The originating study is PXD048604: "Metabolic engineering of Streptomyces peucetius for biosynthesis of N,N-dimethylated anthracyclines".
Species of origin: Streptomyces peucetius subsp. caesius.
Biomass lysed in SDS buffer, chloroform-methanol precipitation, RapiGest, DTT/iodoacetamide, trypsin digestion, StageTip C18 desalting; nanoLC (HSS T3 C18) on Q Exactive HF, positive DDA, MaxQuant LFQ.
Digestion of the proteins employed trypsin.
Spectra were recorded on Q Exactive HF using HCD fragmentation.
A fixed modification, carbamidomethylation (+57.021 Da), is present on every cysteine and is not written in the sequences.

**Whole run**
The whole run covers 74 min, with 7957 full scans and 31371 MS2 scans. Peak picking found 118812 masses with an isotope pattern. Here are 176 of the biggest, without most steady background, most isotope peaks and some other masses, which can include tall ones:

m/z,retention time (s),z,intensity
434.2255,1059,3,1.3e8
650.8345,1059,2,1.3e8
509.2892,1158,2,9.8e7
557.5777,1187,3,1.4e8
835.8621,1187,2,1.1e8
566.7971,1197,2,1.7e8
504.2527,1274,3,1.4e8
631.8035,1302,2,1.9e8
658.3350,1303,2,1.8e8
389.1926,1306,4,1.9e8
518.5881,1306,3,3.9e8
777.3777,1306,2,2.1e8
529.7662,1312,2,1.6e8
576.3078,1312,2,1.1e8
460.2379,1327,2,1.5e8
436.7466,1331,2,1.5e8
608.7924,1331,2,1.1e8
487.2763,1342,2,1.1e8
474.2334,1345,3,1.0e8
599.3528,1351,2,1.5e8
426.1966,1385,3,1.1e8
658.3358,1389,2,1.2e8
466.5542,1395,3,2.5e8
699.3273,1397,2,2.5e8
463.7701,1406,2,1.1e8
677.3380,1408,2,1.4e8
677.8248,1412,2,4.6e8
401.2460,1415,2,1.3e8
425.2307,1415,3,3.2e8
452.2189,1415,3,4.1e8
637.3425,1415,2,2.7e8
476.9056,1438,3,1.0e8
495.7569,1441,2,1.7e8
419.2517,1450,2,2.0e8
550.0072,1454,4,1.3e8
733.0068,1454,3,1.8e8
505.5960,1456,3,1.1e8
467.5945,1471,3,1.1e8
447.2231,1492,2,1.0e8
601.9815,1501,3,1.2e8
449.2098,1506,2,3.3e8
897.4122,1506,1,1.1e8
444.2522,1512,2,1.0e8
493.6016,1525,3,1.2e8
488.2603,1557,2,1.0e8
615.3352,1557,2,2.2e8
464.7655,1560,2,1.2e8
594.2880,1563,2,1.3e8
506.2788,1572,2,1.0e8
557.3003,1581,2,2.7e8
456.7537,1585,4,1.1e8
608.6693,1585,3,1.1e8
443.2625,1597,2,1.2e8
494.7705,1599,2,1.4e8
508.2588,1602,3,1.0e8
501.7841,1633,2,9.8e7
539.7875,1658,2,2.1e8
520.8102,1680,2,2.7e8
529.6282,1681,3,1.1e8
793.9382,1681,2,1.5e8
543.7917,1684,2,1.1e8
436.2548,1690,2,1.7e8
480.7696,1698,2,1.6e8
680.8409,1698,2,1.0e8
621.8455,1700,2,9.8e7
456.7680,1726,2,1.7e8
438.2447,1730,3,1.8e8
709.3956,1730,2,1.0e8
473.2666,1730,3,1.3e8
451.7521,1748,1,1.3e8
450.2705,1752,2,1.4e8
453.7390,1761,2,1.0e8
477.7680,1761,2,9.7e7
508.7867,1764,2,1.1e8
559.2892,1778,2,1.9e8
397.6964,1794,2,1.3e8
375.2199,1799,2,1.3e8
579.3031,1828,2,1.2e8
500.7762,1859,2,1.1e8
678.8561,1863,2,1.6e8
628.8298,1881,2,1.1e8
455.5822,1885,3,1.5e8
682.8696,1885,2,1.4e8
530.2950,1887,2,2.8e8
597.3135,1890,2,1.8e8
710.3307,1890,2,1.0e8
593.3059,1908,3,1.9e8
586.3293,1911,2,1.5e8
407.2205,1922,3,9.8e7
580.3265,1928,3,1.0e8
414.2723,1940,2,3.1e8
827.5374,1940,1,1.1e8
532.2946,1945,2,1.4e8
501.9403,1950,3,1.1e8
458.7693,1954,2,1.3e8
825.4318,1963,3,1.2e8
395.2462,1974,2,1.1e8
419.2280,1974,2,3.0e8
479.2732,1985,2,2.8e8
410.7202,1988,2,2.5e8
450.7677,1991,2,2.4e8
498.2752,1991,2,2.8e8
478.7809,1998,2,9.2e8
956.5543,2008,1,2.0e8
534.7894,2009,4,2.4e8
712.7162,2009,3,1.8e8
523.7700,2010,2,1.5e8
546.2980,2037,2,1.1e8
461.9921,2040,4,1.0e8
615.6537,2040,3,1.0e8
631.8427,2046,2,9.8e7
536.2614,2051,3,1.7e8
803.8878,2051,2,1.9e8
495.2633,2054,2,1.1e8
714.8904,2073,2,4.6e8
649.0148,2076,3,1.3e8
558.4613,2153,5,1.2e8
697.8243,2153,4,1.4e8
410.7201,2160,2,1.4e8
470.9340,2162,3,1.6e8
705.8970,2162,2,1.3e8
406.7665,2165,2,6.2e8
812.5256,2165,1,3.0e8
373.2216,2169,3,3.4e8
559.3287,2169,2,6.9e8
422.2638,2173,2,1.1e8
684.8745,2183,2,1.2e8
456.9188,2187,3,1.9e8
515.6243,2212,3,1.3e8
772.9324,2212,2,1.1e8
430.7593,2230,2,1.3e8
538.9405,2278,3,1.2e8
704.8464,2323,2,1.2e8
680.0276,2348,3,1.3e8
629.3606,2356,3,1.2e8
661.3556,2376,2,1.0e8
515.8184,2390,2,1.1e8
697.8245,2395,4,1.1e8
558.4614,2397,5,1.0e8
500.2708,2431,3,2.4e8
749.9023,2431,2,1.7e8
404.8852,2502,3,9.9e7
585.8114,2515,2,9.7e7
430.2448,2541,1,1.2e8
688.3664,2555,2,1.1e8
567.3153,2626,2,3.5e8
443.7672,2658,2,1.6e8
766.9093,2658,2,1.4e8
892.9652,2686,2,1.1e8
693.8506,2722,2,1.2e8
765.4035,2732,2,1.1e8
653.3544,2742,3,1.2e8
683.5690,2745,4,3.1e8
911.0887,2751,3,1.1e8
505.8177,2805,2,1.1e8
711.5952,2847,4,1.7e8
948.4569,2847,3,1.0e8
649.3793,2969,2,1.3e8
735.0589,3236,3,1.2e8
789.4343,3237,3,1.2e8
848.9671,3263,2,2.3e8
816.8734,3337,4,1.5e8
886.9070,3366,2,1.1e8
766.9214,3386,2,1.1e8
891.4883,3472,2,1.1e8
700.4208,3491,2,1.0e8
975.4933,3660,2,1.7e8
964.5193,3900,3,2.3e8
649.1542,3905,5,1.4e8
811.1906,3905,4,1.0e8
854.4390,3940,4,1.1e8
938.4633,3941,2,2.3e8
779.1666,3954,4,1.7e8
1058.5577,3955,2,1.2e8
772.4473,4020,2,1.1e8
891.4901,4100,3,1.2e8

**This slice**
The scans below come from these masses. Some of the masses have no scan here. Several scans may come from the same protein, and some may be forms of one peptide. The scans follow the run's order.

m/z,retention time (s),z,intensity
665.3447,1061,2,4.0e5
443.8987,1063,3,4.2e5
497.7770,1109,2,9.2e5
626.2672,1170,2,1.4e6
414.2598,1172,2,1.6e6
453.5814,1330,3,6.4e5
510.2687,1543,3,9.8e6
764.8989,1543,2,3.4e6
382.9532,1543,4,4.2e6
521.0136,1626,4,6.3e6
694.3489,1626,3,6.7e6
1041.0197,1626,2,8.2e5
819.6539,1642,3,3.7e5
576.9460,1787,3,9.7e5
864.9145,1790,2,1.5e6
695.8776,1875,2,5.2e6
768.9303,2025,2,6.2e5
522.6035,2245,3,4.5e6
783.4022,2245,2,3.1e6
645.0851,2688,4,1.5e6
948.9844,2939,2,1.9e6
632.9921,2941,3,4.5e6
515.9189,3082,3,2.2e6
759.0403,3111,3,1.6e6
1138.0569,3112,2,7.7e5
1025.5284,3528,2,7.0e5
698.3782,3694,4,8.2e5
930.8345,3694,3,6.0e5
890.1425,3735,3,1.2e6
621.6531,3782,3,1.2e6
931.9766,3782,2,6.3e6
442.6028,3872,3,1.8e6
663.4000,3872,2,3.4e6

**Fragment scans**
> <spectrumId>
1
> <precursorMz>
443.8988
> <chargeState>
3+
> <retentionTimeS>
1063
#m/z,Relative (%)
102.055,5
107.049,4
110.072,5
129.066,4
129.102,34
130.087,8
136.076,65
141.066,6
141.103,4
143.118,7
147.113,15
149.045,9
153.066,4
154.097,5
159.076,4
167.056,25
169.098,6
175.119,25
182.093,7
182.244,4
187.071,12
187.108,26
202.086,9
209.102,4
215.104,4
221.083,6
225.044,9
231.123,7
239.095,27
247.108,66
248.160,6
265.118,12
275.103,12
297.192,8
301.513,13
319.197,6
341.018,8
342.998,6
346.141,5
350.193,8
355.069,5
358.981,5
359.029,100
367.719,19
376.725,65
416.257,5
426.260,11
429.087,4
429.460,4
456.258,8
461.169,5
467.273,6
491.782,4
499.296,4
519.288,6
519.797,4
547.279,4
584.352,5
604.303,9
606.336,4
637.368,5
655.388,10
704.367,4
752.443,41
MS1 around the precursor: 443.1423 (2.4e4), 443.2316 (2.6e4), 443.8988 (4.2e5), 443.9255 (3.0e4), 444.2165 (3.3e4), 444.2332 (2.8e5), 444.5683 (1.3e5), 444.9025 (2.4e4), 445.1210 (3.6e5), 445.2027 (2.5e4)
Peak labels: 136.076 immonium Y, 376.725 y7 2+, 752.443 y7, 129.102 y1-H2O, 367.719 y7-H2O 2+, 147.113 y1, 265.118 a2, 275.103 b2-H2O, 426.260 y8 2+, 655.388 y6, 456.258 y4, 130.087 y1-NH3, 297.192 internal PAK, 519.288 y10 2+, 248.160 y2, 319.197 y3, 346.141 b3-H2O, 110.072 immonium H, 102.055 a1, 461.169 b4-H2O, 584.352 y5, 606.336 internal PAKHAT
Candidate sequences:
1. EYADVPAKHATK (confidence 0.99)

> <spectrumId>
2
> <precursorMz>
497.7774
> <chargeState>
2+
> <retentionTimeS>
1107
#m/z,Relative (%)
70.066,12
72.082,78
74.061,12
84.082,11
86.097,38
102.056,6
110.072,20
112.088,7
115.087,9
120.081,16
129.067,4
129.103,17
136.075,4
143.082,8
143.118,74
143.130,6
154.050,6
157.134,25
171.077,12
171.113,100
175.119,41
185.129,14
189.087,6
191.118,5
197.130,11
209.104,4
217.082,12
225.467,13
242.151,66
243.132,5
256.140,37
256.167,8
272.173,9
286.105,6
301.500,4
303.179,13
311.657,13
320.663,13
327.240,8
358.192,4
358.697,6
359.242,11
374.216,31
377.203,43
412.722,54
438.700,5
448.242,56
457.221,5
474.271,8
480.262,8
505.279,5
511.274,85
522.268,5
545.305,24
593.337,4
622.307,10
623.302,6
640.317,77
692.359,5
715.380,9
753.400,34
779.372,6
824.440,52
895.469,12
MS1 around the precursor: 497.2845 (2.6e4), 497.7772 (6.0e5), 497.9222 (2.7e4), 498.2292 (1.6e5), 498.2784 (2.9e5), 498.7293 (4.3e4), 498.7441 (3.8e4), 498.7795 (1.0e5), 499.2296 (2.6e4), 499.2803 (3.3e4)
Peak labels: 171.113 b2, 511.274 y4, 72.082 immonium V, 640.317 y5, 143.118 a2, 242.151 b3, 448.242 y8 2+, 412.722 y7 2+, 824.440 y7, 377.203 y6 2+, 175.119 y1, 86.097 immonium L/I, 256.140 y4 2+, 753.400 y6, 374.216 y3, 157.134 internal AL-CO, 110.072 immonium H, 185.129 internal AL, 311.657 y5-H2O 2+, 303.179 y2, 320.663 y5 2+, 895.469 y8, 622.307 y5-H2O, 115.087 internal AA-CO, 256.167 internal AAL, 143.082 internal AA, 112.088 immonium R-NH3, 102.056 immonium E, 243.132 internal LE, 209.104 internal HA
Candidate sequences:
1. VAALEHAQR (confidence 0.99)

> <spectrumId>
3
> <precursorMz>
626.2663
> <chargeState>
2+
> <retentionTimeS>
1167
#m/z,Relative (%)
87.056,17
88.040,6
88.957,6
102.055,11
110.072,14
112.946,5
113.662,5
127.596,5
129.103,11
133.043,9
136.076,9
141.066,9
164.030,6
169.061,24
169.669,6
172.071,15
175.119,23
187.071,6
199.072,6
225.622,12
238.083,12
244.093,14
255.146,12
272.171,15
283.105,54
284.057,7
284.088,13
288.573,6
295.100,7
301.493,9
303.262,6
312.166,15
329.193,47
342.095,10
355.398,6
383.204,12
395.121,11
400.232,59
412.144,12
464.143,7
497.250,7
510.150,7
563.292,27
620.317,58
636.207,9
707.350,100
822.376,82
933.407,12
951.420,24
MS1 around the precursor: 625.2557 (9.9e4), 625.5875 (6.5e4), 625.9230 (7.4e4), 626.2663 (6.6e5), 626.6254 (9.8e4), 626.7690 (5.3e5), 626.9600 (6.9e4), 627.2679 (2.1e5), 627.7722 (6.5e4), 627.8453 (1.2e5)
Peak labels: 707.350 y7, 822.376 y8, 400.232 y4, 620.317 y6, 283.105 b3-H2O, 329.193 y3, 563.292 y5, 169.061 b2-H2O, 951.420 y9, 175.119 y1, 87.056 immonium N, 172.071 internal GN, 272.171 y2, 312.166 y3-NH3, 244.093 internal NE, 284.088 b3-NH3, 412.144 b4-H2O, 933.407 y9-H2O, 383.204 y4-NH3, 255.146 y2-NH3, 102.055 a1, 136.076 immonium Y, 187.071 b2, 88.040 immonium D
Candidate sequences:
1. EGNEDSGYAGPR (confidence 0.99)

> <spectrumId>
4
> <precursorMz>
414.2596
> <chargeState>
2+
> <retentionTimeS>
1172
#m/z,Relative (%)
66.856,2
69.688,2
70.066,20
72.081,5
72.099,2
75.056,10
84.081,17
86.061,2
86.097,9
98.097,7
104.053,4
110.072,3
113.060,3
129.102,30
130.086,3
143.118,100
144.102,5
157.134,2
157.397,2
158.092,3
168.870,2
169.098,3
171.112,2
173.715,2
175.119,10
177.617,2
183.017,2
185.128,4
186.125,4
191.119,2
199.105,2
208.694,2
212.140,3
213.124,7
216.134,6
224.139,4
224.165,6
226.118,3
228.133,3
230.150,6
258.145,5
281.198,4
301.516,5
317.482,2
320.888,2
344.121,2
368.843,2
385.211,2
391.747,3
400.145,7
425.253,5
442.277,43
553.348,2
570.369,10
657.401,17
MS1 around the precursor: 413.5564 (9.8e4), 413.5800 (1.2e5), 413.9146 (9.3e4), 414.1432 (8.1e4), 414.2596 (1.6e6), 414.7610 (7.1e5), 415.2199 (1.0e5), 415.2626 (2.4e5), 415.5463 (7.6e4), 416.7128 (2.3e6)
Peak labels: no ion series assigned
Candidate sequences: none found

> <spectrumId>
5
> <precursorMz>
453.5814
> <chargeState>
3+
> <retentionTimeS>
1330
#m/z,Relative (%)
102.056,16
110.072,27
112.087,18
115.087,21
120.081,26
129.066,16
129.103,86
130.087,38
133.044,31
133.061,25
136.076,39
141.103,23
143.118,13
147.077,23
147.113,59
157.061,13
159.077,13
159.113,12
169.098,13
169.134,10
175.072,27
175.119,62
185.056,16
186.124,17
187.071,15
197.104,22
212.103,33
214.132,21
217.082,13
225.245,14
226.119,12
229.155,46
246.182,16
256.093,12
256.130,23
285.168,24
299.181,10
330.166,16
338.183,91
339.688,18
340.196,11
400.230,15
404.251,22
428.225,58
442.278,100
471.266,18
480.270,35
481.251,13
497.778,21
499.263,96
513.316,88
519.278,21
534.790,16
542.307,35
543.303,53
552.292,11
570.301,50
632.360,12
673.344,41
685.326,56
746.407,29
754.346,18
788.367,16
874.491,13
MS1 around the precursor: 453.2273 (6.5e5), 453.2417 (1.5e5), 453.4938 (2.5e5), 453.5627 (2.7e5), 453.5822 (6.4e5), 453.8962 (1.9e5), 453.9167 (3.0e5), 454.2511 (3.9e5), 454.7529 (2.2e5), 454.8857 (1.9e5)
Peak labels: 129.103 y1-H2O, 147.113 y1, 543.303 y10 2+, 229.155 y2-NH3, 130.087 y1-NH3, 746.407 y7, 175.072 b2, 256.130 b3-H2O, 147.077 a2, 404.251 y4, 519.278 y5, 534.790 y10-NH3 2+, 246.182 y2, 874.491 y8, 157.061 b2-H2O, 632.360 y6, 159.113 y3 2+, 340.196 internal PNK
Candidate sequences:
1. SSVPNKNIDSAVK (confidence 0.99)

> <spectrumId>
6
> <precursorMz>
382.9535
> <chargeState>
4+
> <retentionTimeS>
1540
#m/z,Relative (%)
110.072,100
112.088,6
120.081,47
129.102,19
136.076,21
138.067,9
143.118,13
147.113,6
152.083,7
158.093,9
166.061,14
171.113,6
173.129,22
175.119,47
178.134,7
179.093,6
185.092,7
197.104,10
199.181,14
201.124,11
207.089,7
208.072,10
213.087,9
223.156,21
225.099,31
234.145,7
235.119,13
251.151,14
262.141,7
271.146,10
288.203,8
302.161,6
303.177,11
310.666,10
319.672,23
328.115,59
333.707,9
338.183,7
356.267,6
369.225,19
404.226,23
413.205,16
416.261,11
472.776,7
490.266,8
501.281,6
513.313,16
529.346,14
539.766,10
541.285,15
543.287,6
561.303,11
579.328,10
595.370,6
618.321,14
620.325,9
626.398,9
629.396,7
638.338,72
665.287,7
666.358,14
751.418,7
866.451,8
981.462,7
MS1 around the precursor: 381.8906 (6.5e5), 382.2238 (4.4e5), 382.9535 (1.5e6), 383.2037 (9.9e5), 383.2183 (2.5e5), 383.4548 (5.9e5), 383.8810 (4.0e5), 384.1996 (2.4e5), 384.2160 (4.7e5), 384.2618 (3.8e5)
Peak labels: 110.072 immonium H, 638.338 y5, 328.115 internal PDD, 175.119 y1, 319.672 y5 2+, 404.226 y3, 541.285 y4, 199.181 a2, 303.177 y2, 539.766 y9 2+, 271.146 y4 2+, 310.666 y5-H2O 2+, 158.093 y1-NH3, 620.325 y5-H2O, 866.451 y7, 981.462 y8, 338.183 internal LSH, 751.418 y6, 262.141 y4-H2O 2+, 112.088 immonium R-NH3
Candidate sequences:
1. LLSHPDDIPHTQR (confidence 0.99)

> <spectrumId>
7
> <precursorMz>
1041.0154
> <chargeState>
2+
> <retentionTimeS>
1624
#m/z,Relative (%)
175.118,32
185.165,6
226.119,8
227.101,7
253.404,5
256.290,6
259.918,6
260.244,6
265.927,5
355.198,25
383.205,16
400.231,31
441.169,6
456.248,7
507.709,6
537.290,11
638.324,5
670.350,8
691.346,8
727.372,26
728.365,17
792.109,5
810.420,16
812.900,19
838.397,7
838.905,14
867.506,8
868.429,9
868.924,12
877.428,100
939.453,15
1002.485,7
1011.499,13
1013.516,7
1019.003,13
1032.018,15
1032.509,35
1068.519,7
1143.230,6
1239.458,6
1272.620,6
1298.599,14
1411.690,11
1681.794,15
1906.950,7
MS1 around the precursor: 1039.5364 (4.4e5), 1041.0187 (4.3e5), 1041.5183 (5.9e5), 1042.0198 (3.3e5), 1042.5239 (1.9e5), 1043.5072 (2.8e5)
Peak labels: 877.428 y15 2+, 1032.509 precursor-NH3 2+, 175.118 y1, 400.231 y3, 812.900 y14 2+, 810.420 y7, 383.205 y3-NH3, 1681.794 b15, 939.453 y8, 1032.018 precursor-H2O 2+, 1298.599 y11, 868.924 y15-NH3 2+, 537.290 y4, 1411.690 y12, 868.429 y15-H2O 2+, 670.350 b6, 226.119 internal PQ, 1906.950 b17, 1013.516 b9, 1068.519 y9, 185.165 a2, 638.324 y5
Candidate sequences:
1. LVDEGRITEEEATTHPQR (confidence 0.99)

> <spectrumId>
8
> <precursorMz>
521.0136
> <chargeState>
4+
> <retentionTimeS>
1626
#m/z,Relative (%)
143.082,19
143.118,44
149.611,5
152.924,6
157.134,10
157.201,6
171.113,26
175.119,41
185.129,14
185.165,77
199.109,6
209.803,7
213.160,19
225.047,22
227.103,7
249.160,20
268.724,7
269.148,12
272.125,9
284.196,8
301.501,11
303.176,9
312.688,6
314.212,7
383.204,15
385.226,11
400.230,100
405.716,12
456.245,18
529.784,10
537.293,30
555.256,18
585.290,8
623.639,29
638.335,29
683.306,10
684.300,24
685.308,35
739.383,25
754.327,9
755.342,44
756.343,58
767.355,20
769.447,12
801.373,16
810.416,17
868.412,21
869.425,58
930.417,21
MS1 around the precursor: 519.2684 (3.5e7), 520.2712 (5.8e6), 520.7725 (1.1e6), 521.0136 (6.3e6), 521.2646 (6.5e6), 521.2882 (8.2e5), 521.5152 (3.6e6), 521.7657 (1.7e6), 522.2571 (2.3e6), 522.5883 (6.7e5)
Same neutral mass as scan 7, in a different charge state and at about the same time. Recurring here: scan 7's y1, y3, y4, y5 and y7.
Peak labels: 400.230 y3, 185.165 a2, 175.119 y1, 537.293 y4, 638.335 y5, 623.639 y16 3+, 739.383 y6, 868.412 y15-H2O 2+, 213.160 b2, 810.416 y7, 383.204 y3-NH3, 405.716 y7 2+, 269.148 y4 2+, 303.176 y2, 585.290 y15 3+
Candidate sequences:
1. LVDEGRITEEEATTHPQR (confidence 0.99)

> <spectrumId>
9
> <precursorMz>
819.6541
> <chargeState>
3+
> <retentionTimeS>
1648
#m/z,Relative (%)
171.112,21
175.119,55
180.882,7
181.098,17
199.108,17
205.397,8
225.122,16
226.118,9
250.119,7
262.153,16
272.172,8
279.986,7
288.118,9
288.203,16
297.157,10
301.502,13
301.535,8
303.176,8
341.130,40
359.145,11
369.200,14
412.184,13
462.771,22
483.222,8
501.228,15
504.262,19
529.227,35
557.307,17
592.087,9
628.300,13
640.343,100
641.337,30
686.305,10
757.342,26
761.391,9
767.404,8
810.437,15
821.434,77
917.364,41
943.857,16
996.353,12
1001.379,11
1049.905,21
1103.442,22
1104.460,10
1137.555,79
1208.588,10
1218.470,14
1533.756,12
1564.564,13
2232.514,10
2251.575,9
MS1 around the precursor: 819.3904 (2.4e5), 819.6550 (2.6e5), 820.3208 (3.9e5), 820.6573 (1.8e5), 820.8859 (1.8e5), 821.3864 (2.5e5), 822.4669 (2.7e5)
Peak labels: 175.119 y1, 917.364 y7, 341.130 b3-H2O, 529.227 y4, 757.342 y6, 1103.442 y8, 171.112 a2, 1049.905 y18 2+, 199.108 b2, 181.098 b2-H2O, 943.857 y16 2+, 369.200 y3, 1218.470 y9, 628.300 y5, 1564.564 y13, 359.145 b3, 1001.379 y17 2+
Candidate sequences:
1. PTCPN[Deamidated]GHQSGSDDWCEVCGHR (confidence 0.90)

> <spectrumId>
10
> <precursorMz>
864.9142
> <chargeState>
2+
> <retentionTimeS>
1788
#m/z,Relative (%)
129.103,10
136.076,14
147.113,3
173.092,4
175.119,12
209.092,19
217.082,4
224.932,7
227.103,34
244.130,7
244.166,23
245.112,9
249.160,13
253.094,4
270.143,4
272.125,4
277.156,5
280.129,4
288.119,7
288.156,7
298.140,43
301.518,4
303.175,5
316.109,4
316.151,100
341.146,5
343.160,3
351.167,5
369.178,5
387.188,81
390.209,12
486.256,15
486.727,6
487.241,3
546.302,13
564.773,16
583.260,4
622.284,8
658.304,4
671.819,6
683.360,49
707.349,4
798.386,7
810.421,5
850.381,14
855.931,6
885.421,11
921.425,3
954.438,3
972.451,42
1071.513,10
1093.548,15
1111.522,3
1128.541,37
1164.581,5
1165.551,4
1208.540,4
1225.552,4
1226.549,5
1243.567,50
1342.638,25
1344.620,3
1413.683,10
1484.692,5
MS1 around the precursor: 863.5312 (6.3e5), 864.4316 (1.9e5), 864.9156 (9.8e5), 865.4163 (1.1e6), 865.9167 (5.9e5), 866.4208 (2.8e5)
Peak labels: 316.151 b3, 387.188 b4, 1243.567 y13, 683.360 y7, 298.140 b3-H2O, 972.451 y10, 1128.541 y12, 227.103 b2-H2O, 1342.638 y14, 564.773 y12 2+, 486.256 b5, 546.302 y6, 390.209 y4, 175.119 y1, 885.421 y9, 1071.513 y11, 1413.683 y15, 245.112 b2, 622.284 y13 2+, 244.130 internal TAA, 798.386 y8, 288.156 a3, 671.819 y14 2+, 486.727 y10 2+, 369.178 b4-H2O, 1484.692 y16, 1226.549 y13-NH3, 303.175 y3, 173.092 internal TA, 1225.552 y13-H2O, 658.304 b7, 707.349 y15 2+, 272.125 internal VDG, 583.260 b12-H2O 2+, 253.094 internal DH, 343.160 internal AVDG, 954.438 y10-H2O, 1111.522 y12-NH3
Candidate sequences:
1. [Acetyl]-TTAAVDGVSSDHGVSGAR (confidence 0.99)

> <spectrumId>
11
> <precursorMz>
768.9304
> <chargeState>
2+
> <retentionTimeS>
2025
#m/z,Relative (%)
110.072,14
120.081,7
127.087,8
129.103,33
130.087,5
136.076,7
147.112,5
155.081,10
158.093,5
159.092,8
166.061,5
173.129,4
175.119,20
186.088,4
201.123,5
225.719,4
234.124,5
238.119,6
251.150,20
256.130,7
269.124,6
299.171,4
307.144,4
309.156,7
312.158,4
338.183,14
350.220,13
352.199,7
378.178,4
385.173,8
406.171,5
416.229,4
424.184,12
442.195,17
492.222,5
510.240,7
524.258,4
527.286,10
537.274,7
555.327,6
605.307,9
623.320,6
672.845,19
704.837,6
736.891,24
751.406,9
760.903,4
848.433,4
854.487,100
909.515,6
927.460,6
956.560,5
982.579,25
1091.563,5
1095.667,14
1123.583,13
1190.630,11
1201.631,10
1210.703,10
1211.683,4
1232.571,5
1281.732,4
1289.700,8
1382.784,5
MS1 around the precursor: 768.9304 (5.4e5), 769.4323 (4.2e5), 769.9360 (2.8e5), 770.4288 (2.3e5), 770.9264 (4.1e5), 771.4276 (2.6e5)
Peak labels: 854.487 y8, 982.579 y9, 175.119 y1, 442.195 b5, 1095.667 y10, 424.184 b5-H2O, 1210.703 y11, 155.081 b2, 127.087 a2, 385.173 internal PTAD, 537.274 b6-H2O, 309.156 b4-H2O, 256.130 b3, 238.119 b3-H2O, 269.124 internal PGN, 1382.784 y13, 158.093 y1-NH3, 1281.732 y12, 299.171 internal NLA
Candidate sequences:
1. GPTADIKPGNNLALR (confidence 0.99)

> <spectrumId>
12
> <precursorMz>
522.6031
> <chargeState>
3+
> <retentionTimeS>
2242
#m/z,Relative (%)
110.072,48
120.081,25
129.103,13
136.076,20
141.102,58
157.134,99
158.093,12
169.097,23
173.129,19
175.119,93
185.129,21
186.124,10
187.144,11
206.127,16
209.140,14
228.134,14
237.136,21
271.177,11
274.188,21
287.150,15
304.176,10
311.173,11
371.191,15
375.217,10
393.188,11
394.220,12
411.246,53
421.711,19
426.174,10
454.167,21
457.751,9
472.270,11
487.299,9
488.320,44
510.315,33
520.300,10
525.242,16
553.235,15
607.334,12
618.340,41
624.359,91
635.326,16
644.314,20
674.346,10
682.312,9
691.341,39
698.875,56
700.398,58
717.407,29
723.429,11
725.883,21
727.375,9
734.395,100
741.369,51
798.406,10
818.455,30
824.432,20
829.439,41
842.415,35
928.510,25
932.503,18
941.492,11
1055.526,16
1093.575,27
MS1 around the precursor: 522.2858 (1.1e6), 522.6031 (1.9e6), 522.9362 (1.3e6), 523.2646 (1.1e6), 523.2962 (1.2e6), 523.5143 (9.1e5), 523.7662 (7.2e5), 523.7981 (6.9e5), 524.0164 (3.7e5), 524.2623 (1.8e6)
Peak labels: 157.134 a2, 175.119 y1, 700.398 y6, 110.072 immonium H, 488.320 y4, 829.439 y7, 691.341 y13 2+, 928.510 y8, 185.129 b2, 158.093 y1-NH3, 311.173 b4-H2O, 271.177 y2-NH3
Candidate sequences:
1. ALGSGDHVEPDLSIR (confidence 0.90)

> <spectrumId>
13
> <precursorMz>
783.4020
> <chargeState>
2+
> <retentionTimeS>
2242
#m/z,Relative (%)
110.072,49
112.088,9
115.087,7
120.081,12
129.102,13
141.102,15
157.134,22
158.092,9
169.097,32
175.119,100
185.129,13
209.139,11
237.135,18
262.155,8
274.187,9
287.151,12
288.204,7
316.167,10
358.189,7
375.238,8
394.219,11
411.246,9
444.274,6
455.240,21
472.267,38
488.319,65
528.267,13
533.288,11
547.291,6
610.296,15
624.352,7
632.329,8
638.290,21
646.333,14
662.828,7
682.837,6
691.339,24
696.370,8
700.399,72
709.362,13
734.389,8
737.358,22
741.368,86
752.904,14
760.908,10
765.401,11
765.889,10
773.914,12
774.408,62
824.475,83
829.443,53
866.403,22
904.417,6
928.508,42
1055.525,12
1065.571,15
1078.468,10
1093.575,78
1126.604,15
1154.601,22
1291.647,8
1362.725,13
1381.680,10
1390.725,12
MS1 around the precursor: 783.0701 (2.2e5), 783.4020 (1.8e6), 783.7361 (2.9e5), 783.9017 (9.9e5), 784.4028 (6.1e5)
Same neutral mass as scan 12, at another charge and at about the same time. The peaks in common include scan 12's b2, y1, y4, y6, y7, y8 and y13 2+.
Peak labels: 175.119 y1, 700.399 y6, 488.319 y4, 829.443 y7, 110.072 immonium H, 928.508 y8, 691.339 y13 2+, 157.134 a2, 866.403 b9, 737.358 b8, 638.290 b7, 237.135 internal HV, 610.296 a7, 1065.571 y9, 709.362 a8, 185.129 b2, 533.288 y9 2+, 209.139 internal HV-CO, 1381.680 y13, 112.088 immonium R-NH3, 158.092 y1-NH3, 375.238 y3, 288.204 y2, 662.828 y12 2+
Candidate sequences:
1. ALGSGDHVEPDLSIR (confidence 0.99)

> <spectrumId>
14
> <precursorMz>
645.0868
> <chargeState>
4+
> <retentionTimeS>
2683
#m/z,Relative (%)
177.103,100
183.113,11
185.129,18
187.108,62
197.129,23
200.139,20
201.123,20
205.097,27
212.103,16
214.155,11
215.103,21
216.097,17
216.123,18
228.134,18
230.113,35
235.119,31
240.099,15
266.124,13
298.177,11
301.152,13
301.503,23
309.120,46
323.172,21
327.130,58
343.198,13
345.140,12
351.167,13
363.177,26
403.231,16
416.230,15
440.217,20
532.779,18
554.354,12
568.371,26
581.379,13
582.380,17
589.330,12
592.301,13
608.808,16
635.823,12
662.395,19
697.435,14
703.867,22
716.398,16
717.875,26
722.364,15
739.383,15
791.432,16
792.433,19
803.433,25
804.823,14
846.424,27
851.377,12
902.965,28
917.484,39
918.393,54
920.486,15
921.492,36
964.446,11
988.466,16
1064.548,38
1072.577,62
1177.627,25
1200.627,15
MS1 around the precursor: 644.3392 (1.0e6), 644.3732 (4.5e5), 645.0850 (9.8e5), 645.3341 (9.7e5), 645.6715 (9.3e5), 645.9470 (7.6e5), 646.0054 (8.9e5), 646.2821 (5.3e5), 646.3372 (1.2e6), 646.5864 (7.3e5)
Peak labels: 177.103 a2, 1072.577 y9, 902.965 y16 2+, 205.097 b2, 846.424 y15 2+, 717.875 y12 2+, 363.177 internal PHQ, 1200.627 y10, 697.435 y6, 592.301 y10-NH3 2+, 298.177 internal PVT
Candidate sequences:
1. GFDGPVTVIGAEPHQPYDRPPLSK (confidence 0.90)

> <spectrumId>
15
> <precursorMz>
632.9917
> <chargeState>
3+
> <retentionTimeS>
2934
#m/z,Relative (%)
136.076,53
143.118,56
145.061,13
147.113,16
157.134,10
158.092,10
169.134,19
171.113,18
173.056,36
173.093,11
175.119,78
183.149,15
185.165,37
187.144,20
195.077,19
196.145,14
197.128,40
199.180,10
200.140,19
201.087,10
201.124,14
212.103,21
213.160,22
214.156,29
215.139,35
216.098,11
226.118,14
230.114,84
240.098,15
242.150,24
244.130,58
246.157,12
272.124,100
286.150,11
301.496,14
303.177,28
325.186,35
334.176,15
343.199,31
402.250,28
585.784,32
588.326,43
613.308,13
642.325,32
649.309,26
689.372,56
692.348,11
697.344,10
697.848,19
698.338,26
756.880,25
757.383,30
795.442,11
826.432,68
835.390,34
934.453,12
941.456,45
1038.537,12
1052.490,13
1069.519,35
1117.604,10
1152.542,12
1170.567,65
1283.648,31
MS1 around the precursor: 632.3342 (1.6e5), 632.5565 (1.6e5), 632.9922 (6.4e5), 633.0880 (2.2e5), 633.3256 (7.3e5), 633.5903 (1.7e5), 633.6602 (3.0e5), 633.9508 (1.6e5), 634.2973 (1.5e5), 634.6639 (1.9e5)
Peak labels: 272.124 b3, 230.114 internal TQ, 175.119 y1, 826.432 y6, 1170.567 y9, 244.130 a3, 689.372 y5, 941.456 y7, 588.326 y4, 197.128 internal LT-H2O, 185.165 internal VL-CO, 173.056 b2, 1069.519 y8, 215.139 internal LT, 325.186 internal LTQ-H2O, 642.325 y10 2+, 585.784 y9 2+, 1283.648 y10, 343.199 internal LTQ, 757.383 y12 2+ iso1, 214.156 internal QI-CO, 402.250 y3, 303.177 y2, 756.880 y12 2+, 242.150 internal QI, 213.160 internal VL, 212.103 internal TQ-H2O, 187.144 internal LT-CO, 697.848 y11-NH3 2+, 1052.490 y8-NH3, 145.061 a2, 286.150 y2-NH3, 158.092 y1-NH3
Candidate sequences:
1. DGVLTQITQDHTWVQR (confidence 0.99)

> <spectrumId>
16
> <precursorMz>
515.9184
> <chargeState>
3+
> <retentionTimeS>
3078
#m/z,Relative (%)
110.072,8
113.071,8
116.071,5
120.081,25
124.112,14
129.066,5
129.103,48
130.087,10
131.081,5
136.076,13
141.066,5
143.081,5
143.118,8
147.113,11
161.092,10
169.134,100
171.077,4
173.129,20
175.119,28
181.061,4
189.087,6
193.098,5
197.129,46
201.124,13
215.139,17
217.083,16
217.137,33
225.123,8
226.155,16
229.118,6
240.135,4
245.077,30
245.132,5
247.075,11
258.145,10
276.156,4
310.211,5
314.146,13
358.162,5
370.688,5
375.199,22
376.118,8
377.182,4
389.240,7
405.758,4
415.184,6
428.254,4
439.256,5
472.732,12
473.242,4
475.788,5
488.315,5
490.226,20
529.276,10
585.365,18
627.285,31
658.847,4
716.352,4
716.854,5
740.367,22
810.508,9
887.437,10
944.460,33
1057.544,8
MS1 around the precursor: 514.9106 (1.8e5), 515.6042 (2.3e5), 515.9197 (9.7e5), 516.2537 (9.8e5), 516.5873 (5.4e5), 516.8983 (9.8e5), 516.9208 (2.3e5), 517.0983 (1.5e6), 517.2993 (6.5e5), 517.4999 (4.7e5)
Peak labels: 944.460 y8, 217.137 a2, 627.285 y5, 175.119 y1, 120.081 immonium F, 740.367 y6, 375.199 y3, 490.226 y4, 314.146 y5 2+, 472.732 y8 2+, 887.437 y7, 529.276 y9 2+, 1057.544 y9, 110.072 immonium H, 376.118 internal MDE, 415.184 internal DELG, 245.132 b2, 370.688 y6 2+, 358.162 internal DEL
Candidate sequences:
1. LMDELGFLHDAER (confidence 0.99)

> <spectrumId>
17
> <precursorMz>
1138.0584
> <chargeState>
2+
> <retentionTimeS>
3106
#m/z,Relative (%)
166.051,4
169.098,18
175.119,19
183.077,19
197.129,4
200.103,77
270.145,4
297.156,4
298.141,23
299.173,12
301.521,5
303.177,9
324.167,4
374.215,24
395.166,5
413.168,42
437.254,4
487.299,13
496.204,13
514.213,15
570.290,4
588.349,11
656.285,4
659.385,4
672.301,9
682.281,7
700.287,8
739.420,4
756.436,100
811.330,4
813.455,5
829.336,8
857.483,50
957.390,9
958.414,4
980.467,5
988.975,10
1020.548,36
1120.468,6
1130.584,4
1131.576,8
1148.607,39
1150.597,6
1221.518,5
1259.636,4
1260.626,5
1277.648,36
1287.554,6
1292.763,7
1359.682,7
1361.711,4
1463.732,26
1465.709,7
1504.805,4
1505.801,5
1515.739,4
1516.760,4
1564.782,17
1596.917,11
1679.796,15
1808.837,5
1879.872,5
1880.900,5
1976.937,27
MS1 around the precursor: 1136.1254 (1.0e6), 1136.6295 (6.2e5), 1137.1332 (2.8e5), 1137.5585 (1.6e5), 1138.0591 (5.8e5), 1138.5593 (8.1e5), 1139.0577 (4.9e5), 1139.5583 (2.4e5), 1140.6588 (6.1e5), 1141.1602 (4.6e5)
Peak labels: 756.436 y7, 200.103 b2, 857.483 y8, 413.168 internal PAED, 1148.607 y10, 1020.548 y9, 1277.648 y11, 1976.937 y17, 1463.732 y12, 374.215 y3, 298.141 internal PAE, 183.077 b2-NH3, 175.119 y1, 169.098 internal PA, 1564.782 y13, 514.213 internal PAEDT, 1679.796 y14, 487.299 y4, 299.173 b3, 588.349 y5, 988.975 y17 2+, 303.177 y2, 1131.576 y10-NH3, 1808.837 y15, 1260.626 y11-NH3, 980.467 y17-NH3 2+, 1879.872 y16, 270.145 internal TPA, 197.129 internal VP, 659.385 y6, 1259.636 y11-H2O
Candidate sequences:
1. AQVPAEDTWEQYTPATLAQR (confidence 0.99)

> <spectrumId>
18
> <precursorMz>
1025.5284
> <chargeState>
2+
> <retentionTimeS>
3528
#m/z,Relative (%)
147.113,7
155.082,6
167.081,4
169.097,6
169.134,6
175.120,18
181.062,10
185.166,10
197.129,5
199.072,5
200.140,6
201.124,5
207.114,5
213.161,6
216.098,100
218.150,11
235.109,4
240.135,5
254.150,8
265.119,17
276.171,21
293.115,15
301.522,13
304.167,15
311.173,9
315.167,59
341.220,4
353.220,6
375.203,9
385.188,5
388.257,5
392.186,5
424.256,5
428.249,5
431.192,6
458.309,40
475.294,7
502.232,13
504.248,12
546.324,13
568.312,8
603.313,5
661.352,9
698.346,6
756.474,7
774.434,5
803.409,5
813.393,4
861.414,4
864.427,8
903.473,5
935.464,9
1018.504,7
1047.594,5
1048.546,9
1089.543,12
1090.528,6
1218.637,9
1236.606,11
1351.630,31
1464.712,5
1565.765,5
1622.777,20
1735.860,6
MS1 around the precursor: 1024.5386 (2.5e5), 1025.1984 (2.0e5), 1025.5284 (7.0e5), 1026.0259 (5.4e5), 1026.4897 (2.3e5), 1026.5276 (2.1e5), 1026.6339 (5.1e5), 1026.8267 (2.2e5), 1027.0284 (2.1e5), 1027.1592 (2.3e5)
Peak labels: 216.098 b2, 315.167 b3, 1351.630 y13, 1622.777 y16, 546.324 y6, 1089.543 y11, 218.150 y2, 1236.606 y12, 185.166 internal VI-CO, 661.352 y7, 568.312 b6-H2O, 1018.504 y10, 147.113 y1, 475.294 y5, 213.161 internal VI, 1735.860 y17, 200.140 y2-H2O, 903.473 y9, 1565.765 y15, 388.257 y4, 1464.712 y14, 199.072 b2-NH3, 774.434 y8, 428.249 b4, 201.124 y2-NH3, 341.220 internal QVI
Candidate sequences:
1. SQVIGTIDFADEIDASAVAK (confidence 0.99)

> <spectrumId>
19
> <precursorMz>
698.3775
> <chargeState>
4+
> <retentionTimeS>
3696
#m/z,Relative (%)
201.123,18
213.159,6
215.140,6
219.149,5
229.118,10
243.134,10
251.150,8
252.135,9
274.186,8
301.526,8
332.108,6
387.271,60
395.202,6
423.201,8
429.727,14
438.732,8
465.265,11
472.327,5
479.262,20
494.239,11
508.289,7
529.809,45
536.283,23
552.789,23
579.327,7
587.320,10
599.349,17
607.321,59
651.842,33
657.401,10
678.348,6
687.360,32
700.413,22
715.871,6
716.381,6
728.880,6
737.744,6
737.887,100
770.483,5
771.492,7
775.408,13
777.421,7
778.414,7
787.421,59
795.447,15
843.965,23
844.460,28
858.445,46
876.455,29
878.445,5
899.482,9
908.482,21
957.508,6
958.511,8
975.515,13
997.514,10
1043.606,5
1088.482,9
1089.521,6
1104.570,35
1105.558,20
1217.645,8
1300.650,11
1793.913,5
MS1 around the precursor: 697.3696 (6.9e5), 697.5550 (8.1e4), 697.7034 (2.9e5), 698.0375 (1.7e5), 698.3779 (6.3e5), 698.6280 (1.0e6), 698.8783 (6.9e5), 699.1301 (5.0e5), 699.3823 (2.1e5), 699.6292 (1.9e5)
Peak labels: 737.887 y13 2+, 387.271 y3, 787.421 y14 2+, 607.321 b6, 858.445 b9-H2O, 529.809 y9 2+, 1104.570 b11, 651.842 y11 2+, 687.360 y12 2+, 876.455 b9, 844.460 y15 2+ iso1, 843.965 y15 2+, 552.789 b11 2+, 536.283 b5, 908.482 y16 2+, 479.262 b10-H2O 2+, 201.123 internal TV, 599.349 y5, 795.447 y7-NH3, 429.727 b9-H2O 2+, 975.515 b10, 775.408 b8, 587.320 y10 2+, 229.118 internal VE, 243.134 internal EL, 899.482 y16-H2O 2+, 423.201 b4, 1217.645 b12, 274.186 y2, 251.150 internal HL, 438.732 b9 2+, 579.327 a6, 778.414 y14-H2O 2+, 508.289 a5, 215.140 internal EL-CO, 213.159 internal LV, 678.348 y12-H2O 2+, 957.508 b10-H2O, 728.880 y13-H2O 2+, 395.202 a4
Candidate sequences:
1. LGDHLAPATVELVTAEDFVGRPDLVR (confidence 0.99)

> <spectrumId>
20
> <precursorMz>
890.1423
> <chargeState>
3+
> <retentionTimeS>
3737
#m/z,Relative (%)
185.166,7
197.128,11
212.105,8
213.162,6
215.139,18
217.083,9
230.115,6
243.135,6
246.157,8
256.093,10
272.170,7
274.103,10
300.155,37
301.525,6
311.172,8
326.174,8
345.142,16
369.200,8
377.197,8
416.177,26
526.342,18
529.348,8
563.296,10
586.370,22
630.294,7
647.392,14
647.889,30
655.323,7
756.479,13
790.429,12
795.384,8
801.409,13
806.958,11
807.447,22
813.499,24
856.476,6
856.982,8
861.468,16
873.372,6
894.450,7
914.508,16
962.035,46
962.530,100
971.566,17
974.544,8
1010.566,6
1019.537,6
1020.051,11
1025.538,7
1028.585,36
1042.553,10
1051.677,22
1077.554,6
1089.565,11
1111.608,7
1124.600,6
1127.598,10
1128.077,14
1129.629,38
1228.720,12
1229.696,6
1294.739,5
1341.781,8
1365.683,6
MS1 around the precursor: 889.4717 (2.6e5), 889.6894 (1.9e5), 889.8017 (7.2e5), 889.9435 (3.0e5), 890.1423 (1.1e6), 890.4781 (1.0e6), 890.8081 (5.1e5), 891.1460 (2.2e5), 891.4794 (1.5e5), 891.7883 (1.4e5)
Peak labels: 1129.629 y13, 1028.585 y12, 416.177 b5, 813.499 y9, 586.370 y6, 971.566 y11, 345.142 b4, 756.479 y8, 1228.720 y14, 274.103 b3, 256.093 b3-H2O, 217.083 b2, 1341.781 y15, 212.105 internal TGA-H2O, 529.348 y5, 311.172 internal AAPA, 246.157 y2, 1111.608 y13-H2O, 230.115 internal TGA, 1010.566 y12-H2O
Candidate sequences:
1. DTGAAPAGFGPQGTVLVTGGTGGLGALVAR (confidence 0.90)

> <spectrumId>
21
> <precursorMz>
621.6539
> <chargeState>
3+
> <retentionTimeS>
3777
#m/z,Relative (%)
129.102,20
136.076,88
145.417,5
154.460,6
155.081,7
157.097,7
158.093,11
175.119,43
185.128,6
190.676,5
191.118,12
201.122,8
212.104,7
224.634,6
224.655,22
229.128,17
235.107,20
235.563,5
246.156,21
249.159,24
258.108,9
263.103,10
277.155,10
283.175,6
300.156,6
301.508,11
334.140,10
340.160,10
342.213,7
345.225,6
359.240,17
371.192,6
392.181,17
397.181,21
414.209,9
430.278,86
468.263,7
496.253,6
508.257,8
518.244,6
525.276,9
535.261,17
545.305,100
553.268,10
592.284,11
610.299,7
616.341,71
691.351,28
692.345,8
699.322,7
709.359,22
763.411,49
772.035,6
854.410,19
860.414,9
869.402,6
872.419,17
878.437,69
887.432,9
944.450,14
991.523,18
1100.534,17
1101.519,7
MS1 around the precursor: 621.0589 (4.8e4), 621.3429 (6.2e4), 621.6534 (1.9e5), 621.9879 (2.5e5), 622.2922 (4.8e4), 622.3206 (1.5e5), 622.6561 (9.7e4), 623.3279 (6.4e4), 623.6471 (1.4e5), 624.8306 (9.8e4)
Peak labels: 545.305 y5, 136.076 immonium Y, 430.278 y4, 616.341 y6, 878.437 y8, 763.411 y7, 175.119 y1, 691.351 b9-H2O, 249.159 internal YL-CO, 709.359 b9, 246.156 y2, 397.181 internal PGGQG, 235.107 internal DF-CO, 129.102 a2, 854.410 b10-H2O, 991.523 y9, 1100.534 b12, 535.261 b7-H2O, 872.419 b10, 229.128 y2-NH3, 392.181 internal YLD, 359.240 y3, 592.284 b8-H2O, 158.093 y1-NH3, 340.160 internal PGGQ, 277.155 internal YL, 263.103 internal DF, 553.268 b7, 334.140 internal DFA, 525.276 a7, 258.108 internal ADA, 212.104 internal GPG, 157.097 b2, 610.299 b8, 342.213 y3-NH3, 155.081 internal GP, 300.156 internal DAL, 185.128 internal AL, 496.253 internal PGGQGV, 371.192 internal ADAL
Candidate sequences:
1. GVGPGGQGVYLDFADALAR (confidence 0.99)

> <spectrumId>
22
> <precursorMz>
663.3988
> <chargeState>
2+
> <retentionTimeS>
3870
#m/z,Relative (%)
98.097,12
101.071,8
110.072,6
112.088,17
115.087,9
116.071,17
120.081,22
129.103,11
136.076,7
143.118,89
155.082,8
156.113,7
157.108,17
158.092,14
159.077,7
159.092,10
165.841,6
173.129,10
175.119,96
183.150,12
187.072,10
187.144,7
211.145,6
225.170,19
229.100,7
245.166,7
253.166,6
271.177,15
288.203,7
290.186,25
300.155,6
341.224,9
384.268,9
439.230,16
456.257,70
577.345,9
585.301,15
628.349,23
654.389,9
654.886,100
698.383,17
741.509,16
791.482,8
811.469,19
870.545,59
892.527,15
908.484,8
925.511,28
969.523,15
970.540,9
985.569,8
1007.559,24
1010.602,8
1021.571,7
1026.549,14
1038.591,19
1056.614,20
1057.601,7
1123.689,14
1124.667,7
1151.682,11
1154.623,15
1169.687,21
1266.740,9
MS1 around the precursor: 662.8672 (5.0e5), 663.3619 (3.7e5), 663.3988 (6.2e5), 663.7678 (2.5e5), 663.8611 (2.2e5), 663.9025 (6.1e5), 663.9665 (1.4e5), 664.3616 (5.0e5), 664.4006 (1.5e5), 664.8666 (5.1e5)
Peak labels: 654.886 precursor-NH3 2+, 175.119 y1, 456.257 b4, 870.545 y7, 925.511 b8, 1169.687 y10, 1056.614 y9, 1038.591 b9, 811.469 b7, 698.383 b6, 157.108 y1-H2O, 112.088 immonium R-NH3, 439.230 b4-NH3, 585.301 b5, 271.177 y2-NH3, 1123.689 a10, 158.092 y1-NH3, 1151.682 b10, 187.072 internal AD, 654.389 precursor-H2O 2+, 985.569 y8, 908.484 b8-NH3, 1010.602 a9, 1021.571 b9-NH3, 288.203 y2, 159.077 internal AD-CO, 300.155 internal LAD, 253.166 b2-NH3
Candidate sequences:
1. RLADELLNLLR (confidence 0.99)

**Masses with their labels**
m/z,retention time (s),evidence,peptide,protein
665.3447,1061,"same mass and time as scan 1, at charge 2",EYADVPAKHATK,-
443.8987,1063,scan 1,EYADVPAKHATK,-
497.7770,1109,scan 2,VAALEHAQR,-
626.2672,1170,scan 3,EGNEDSGYAGPR,Stp1/IreP family PP2C-type Ser/Thr phosphatase (A0ABY6I8K0)
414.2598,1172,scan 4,not assigned,-
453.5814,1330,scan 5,SSVPNKNIDSAVK,-
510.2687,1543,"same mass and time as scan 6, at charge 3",LLSHPDDIPHTQR,-
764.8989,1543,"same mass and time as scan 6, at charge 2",LLSHPDDIPHTQR,-
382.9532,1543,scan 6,LLSHPDDIPHTQR,-
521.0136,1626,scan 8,LVDEGRITEEEATTHPQR,Stp1/IreP family PP2C-type Ser/Thr phosphatase (A0ABY6I8K0)
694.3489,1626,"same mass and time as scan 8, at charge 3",LVDEGRITEEEATTHPQR,Stp1/IreP family PP2C-type Ser/Thr phosphatase (A0ABY6I8K0)
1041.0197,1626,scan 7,LVDEGRITEEEATTHPQR,Stp1/IreP family PP2C-type Ser/Thr phosphatase (A0ABY6I8K0)
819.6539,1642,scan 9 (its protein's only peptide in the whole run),PTCPN[Deamidated]GHQSGSDDWCEVCGHR,FHA domain-containing protein (A0ABY6I5A9) (rests on one peptide)
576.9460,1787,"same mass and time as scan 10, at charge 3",[Acetyl]-TTAAVDGVSSDHGVSGAR,-
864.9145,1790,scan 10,[Acetyl]-TTAAVDGVSSDHGVSGAR,-
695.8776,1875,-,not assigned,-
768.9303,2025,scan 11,GPTADIKPGNNLALR,-
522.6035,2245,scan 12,ALGSGDHVEPDLSIR,Stp1/IreP family PP2C-type Ser/Thr phosphatase (A0ABY6I8K0)
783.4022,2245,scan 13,ALGSGDHVEPDLSIR,Stp1/IreP family PP2C-type Ser/Thr phosphatase (A0ABY6I8K0)
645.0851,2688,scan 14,GFDGPVTVIGAEPHQPYDRPPLSK,-
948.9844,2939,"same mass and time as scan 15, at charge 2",DGVLTQITQDHTWVQR,Stp1/IreP family PP2C-type Ser/Thr phosphatase (A0ABY6I8K0)
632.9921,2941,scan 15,DGVLTQITQDHTWVQR,Stp1/IreP family PP2C-type Ser/Thr phosphatase (A0ABY6I8K0)
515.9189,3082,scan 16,LMDELGFLHDAER,-
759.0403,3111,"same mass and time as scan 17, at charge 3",AQVPAEDTWEQYTPATLAQR,-
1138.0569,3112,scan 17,AQVPAEDTWEQYTPATLAQR,-
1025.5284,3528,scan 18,SQVIGTIDFADEIDASAVAK,-
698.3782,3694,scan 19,LGDHLAPATVELVTAEDFVGRPDLVR,-
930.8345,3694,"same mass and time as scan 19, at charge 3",LGDHLAPATVELVTAEDFVGRPDLVR,-
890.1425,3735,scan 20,DTGAAPAGFGPQGTVLVTGGTGGLGALVAR,-
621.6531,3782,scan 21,GVGPGGQGVYLDFADALAR,-
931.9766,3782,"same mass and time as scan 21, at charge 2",GVGPGGQGVYLDFADALAR,-
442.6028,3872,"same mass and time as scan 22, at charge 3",RLADELLNLLR,-
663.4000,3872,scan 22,RLADELLNLLR,-

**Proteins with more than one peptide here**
- Scans 3, 7, 8, 12, 13 and 15: 4 peptides of Stp1/IreP family PP2C-type Ser/Thr phosphatase (OGH68_18780, A0ABY6I8K0). These scans cover residues 18-29, 123-156 and 162-176 of its 499 residues.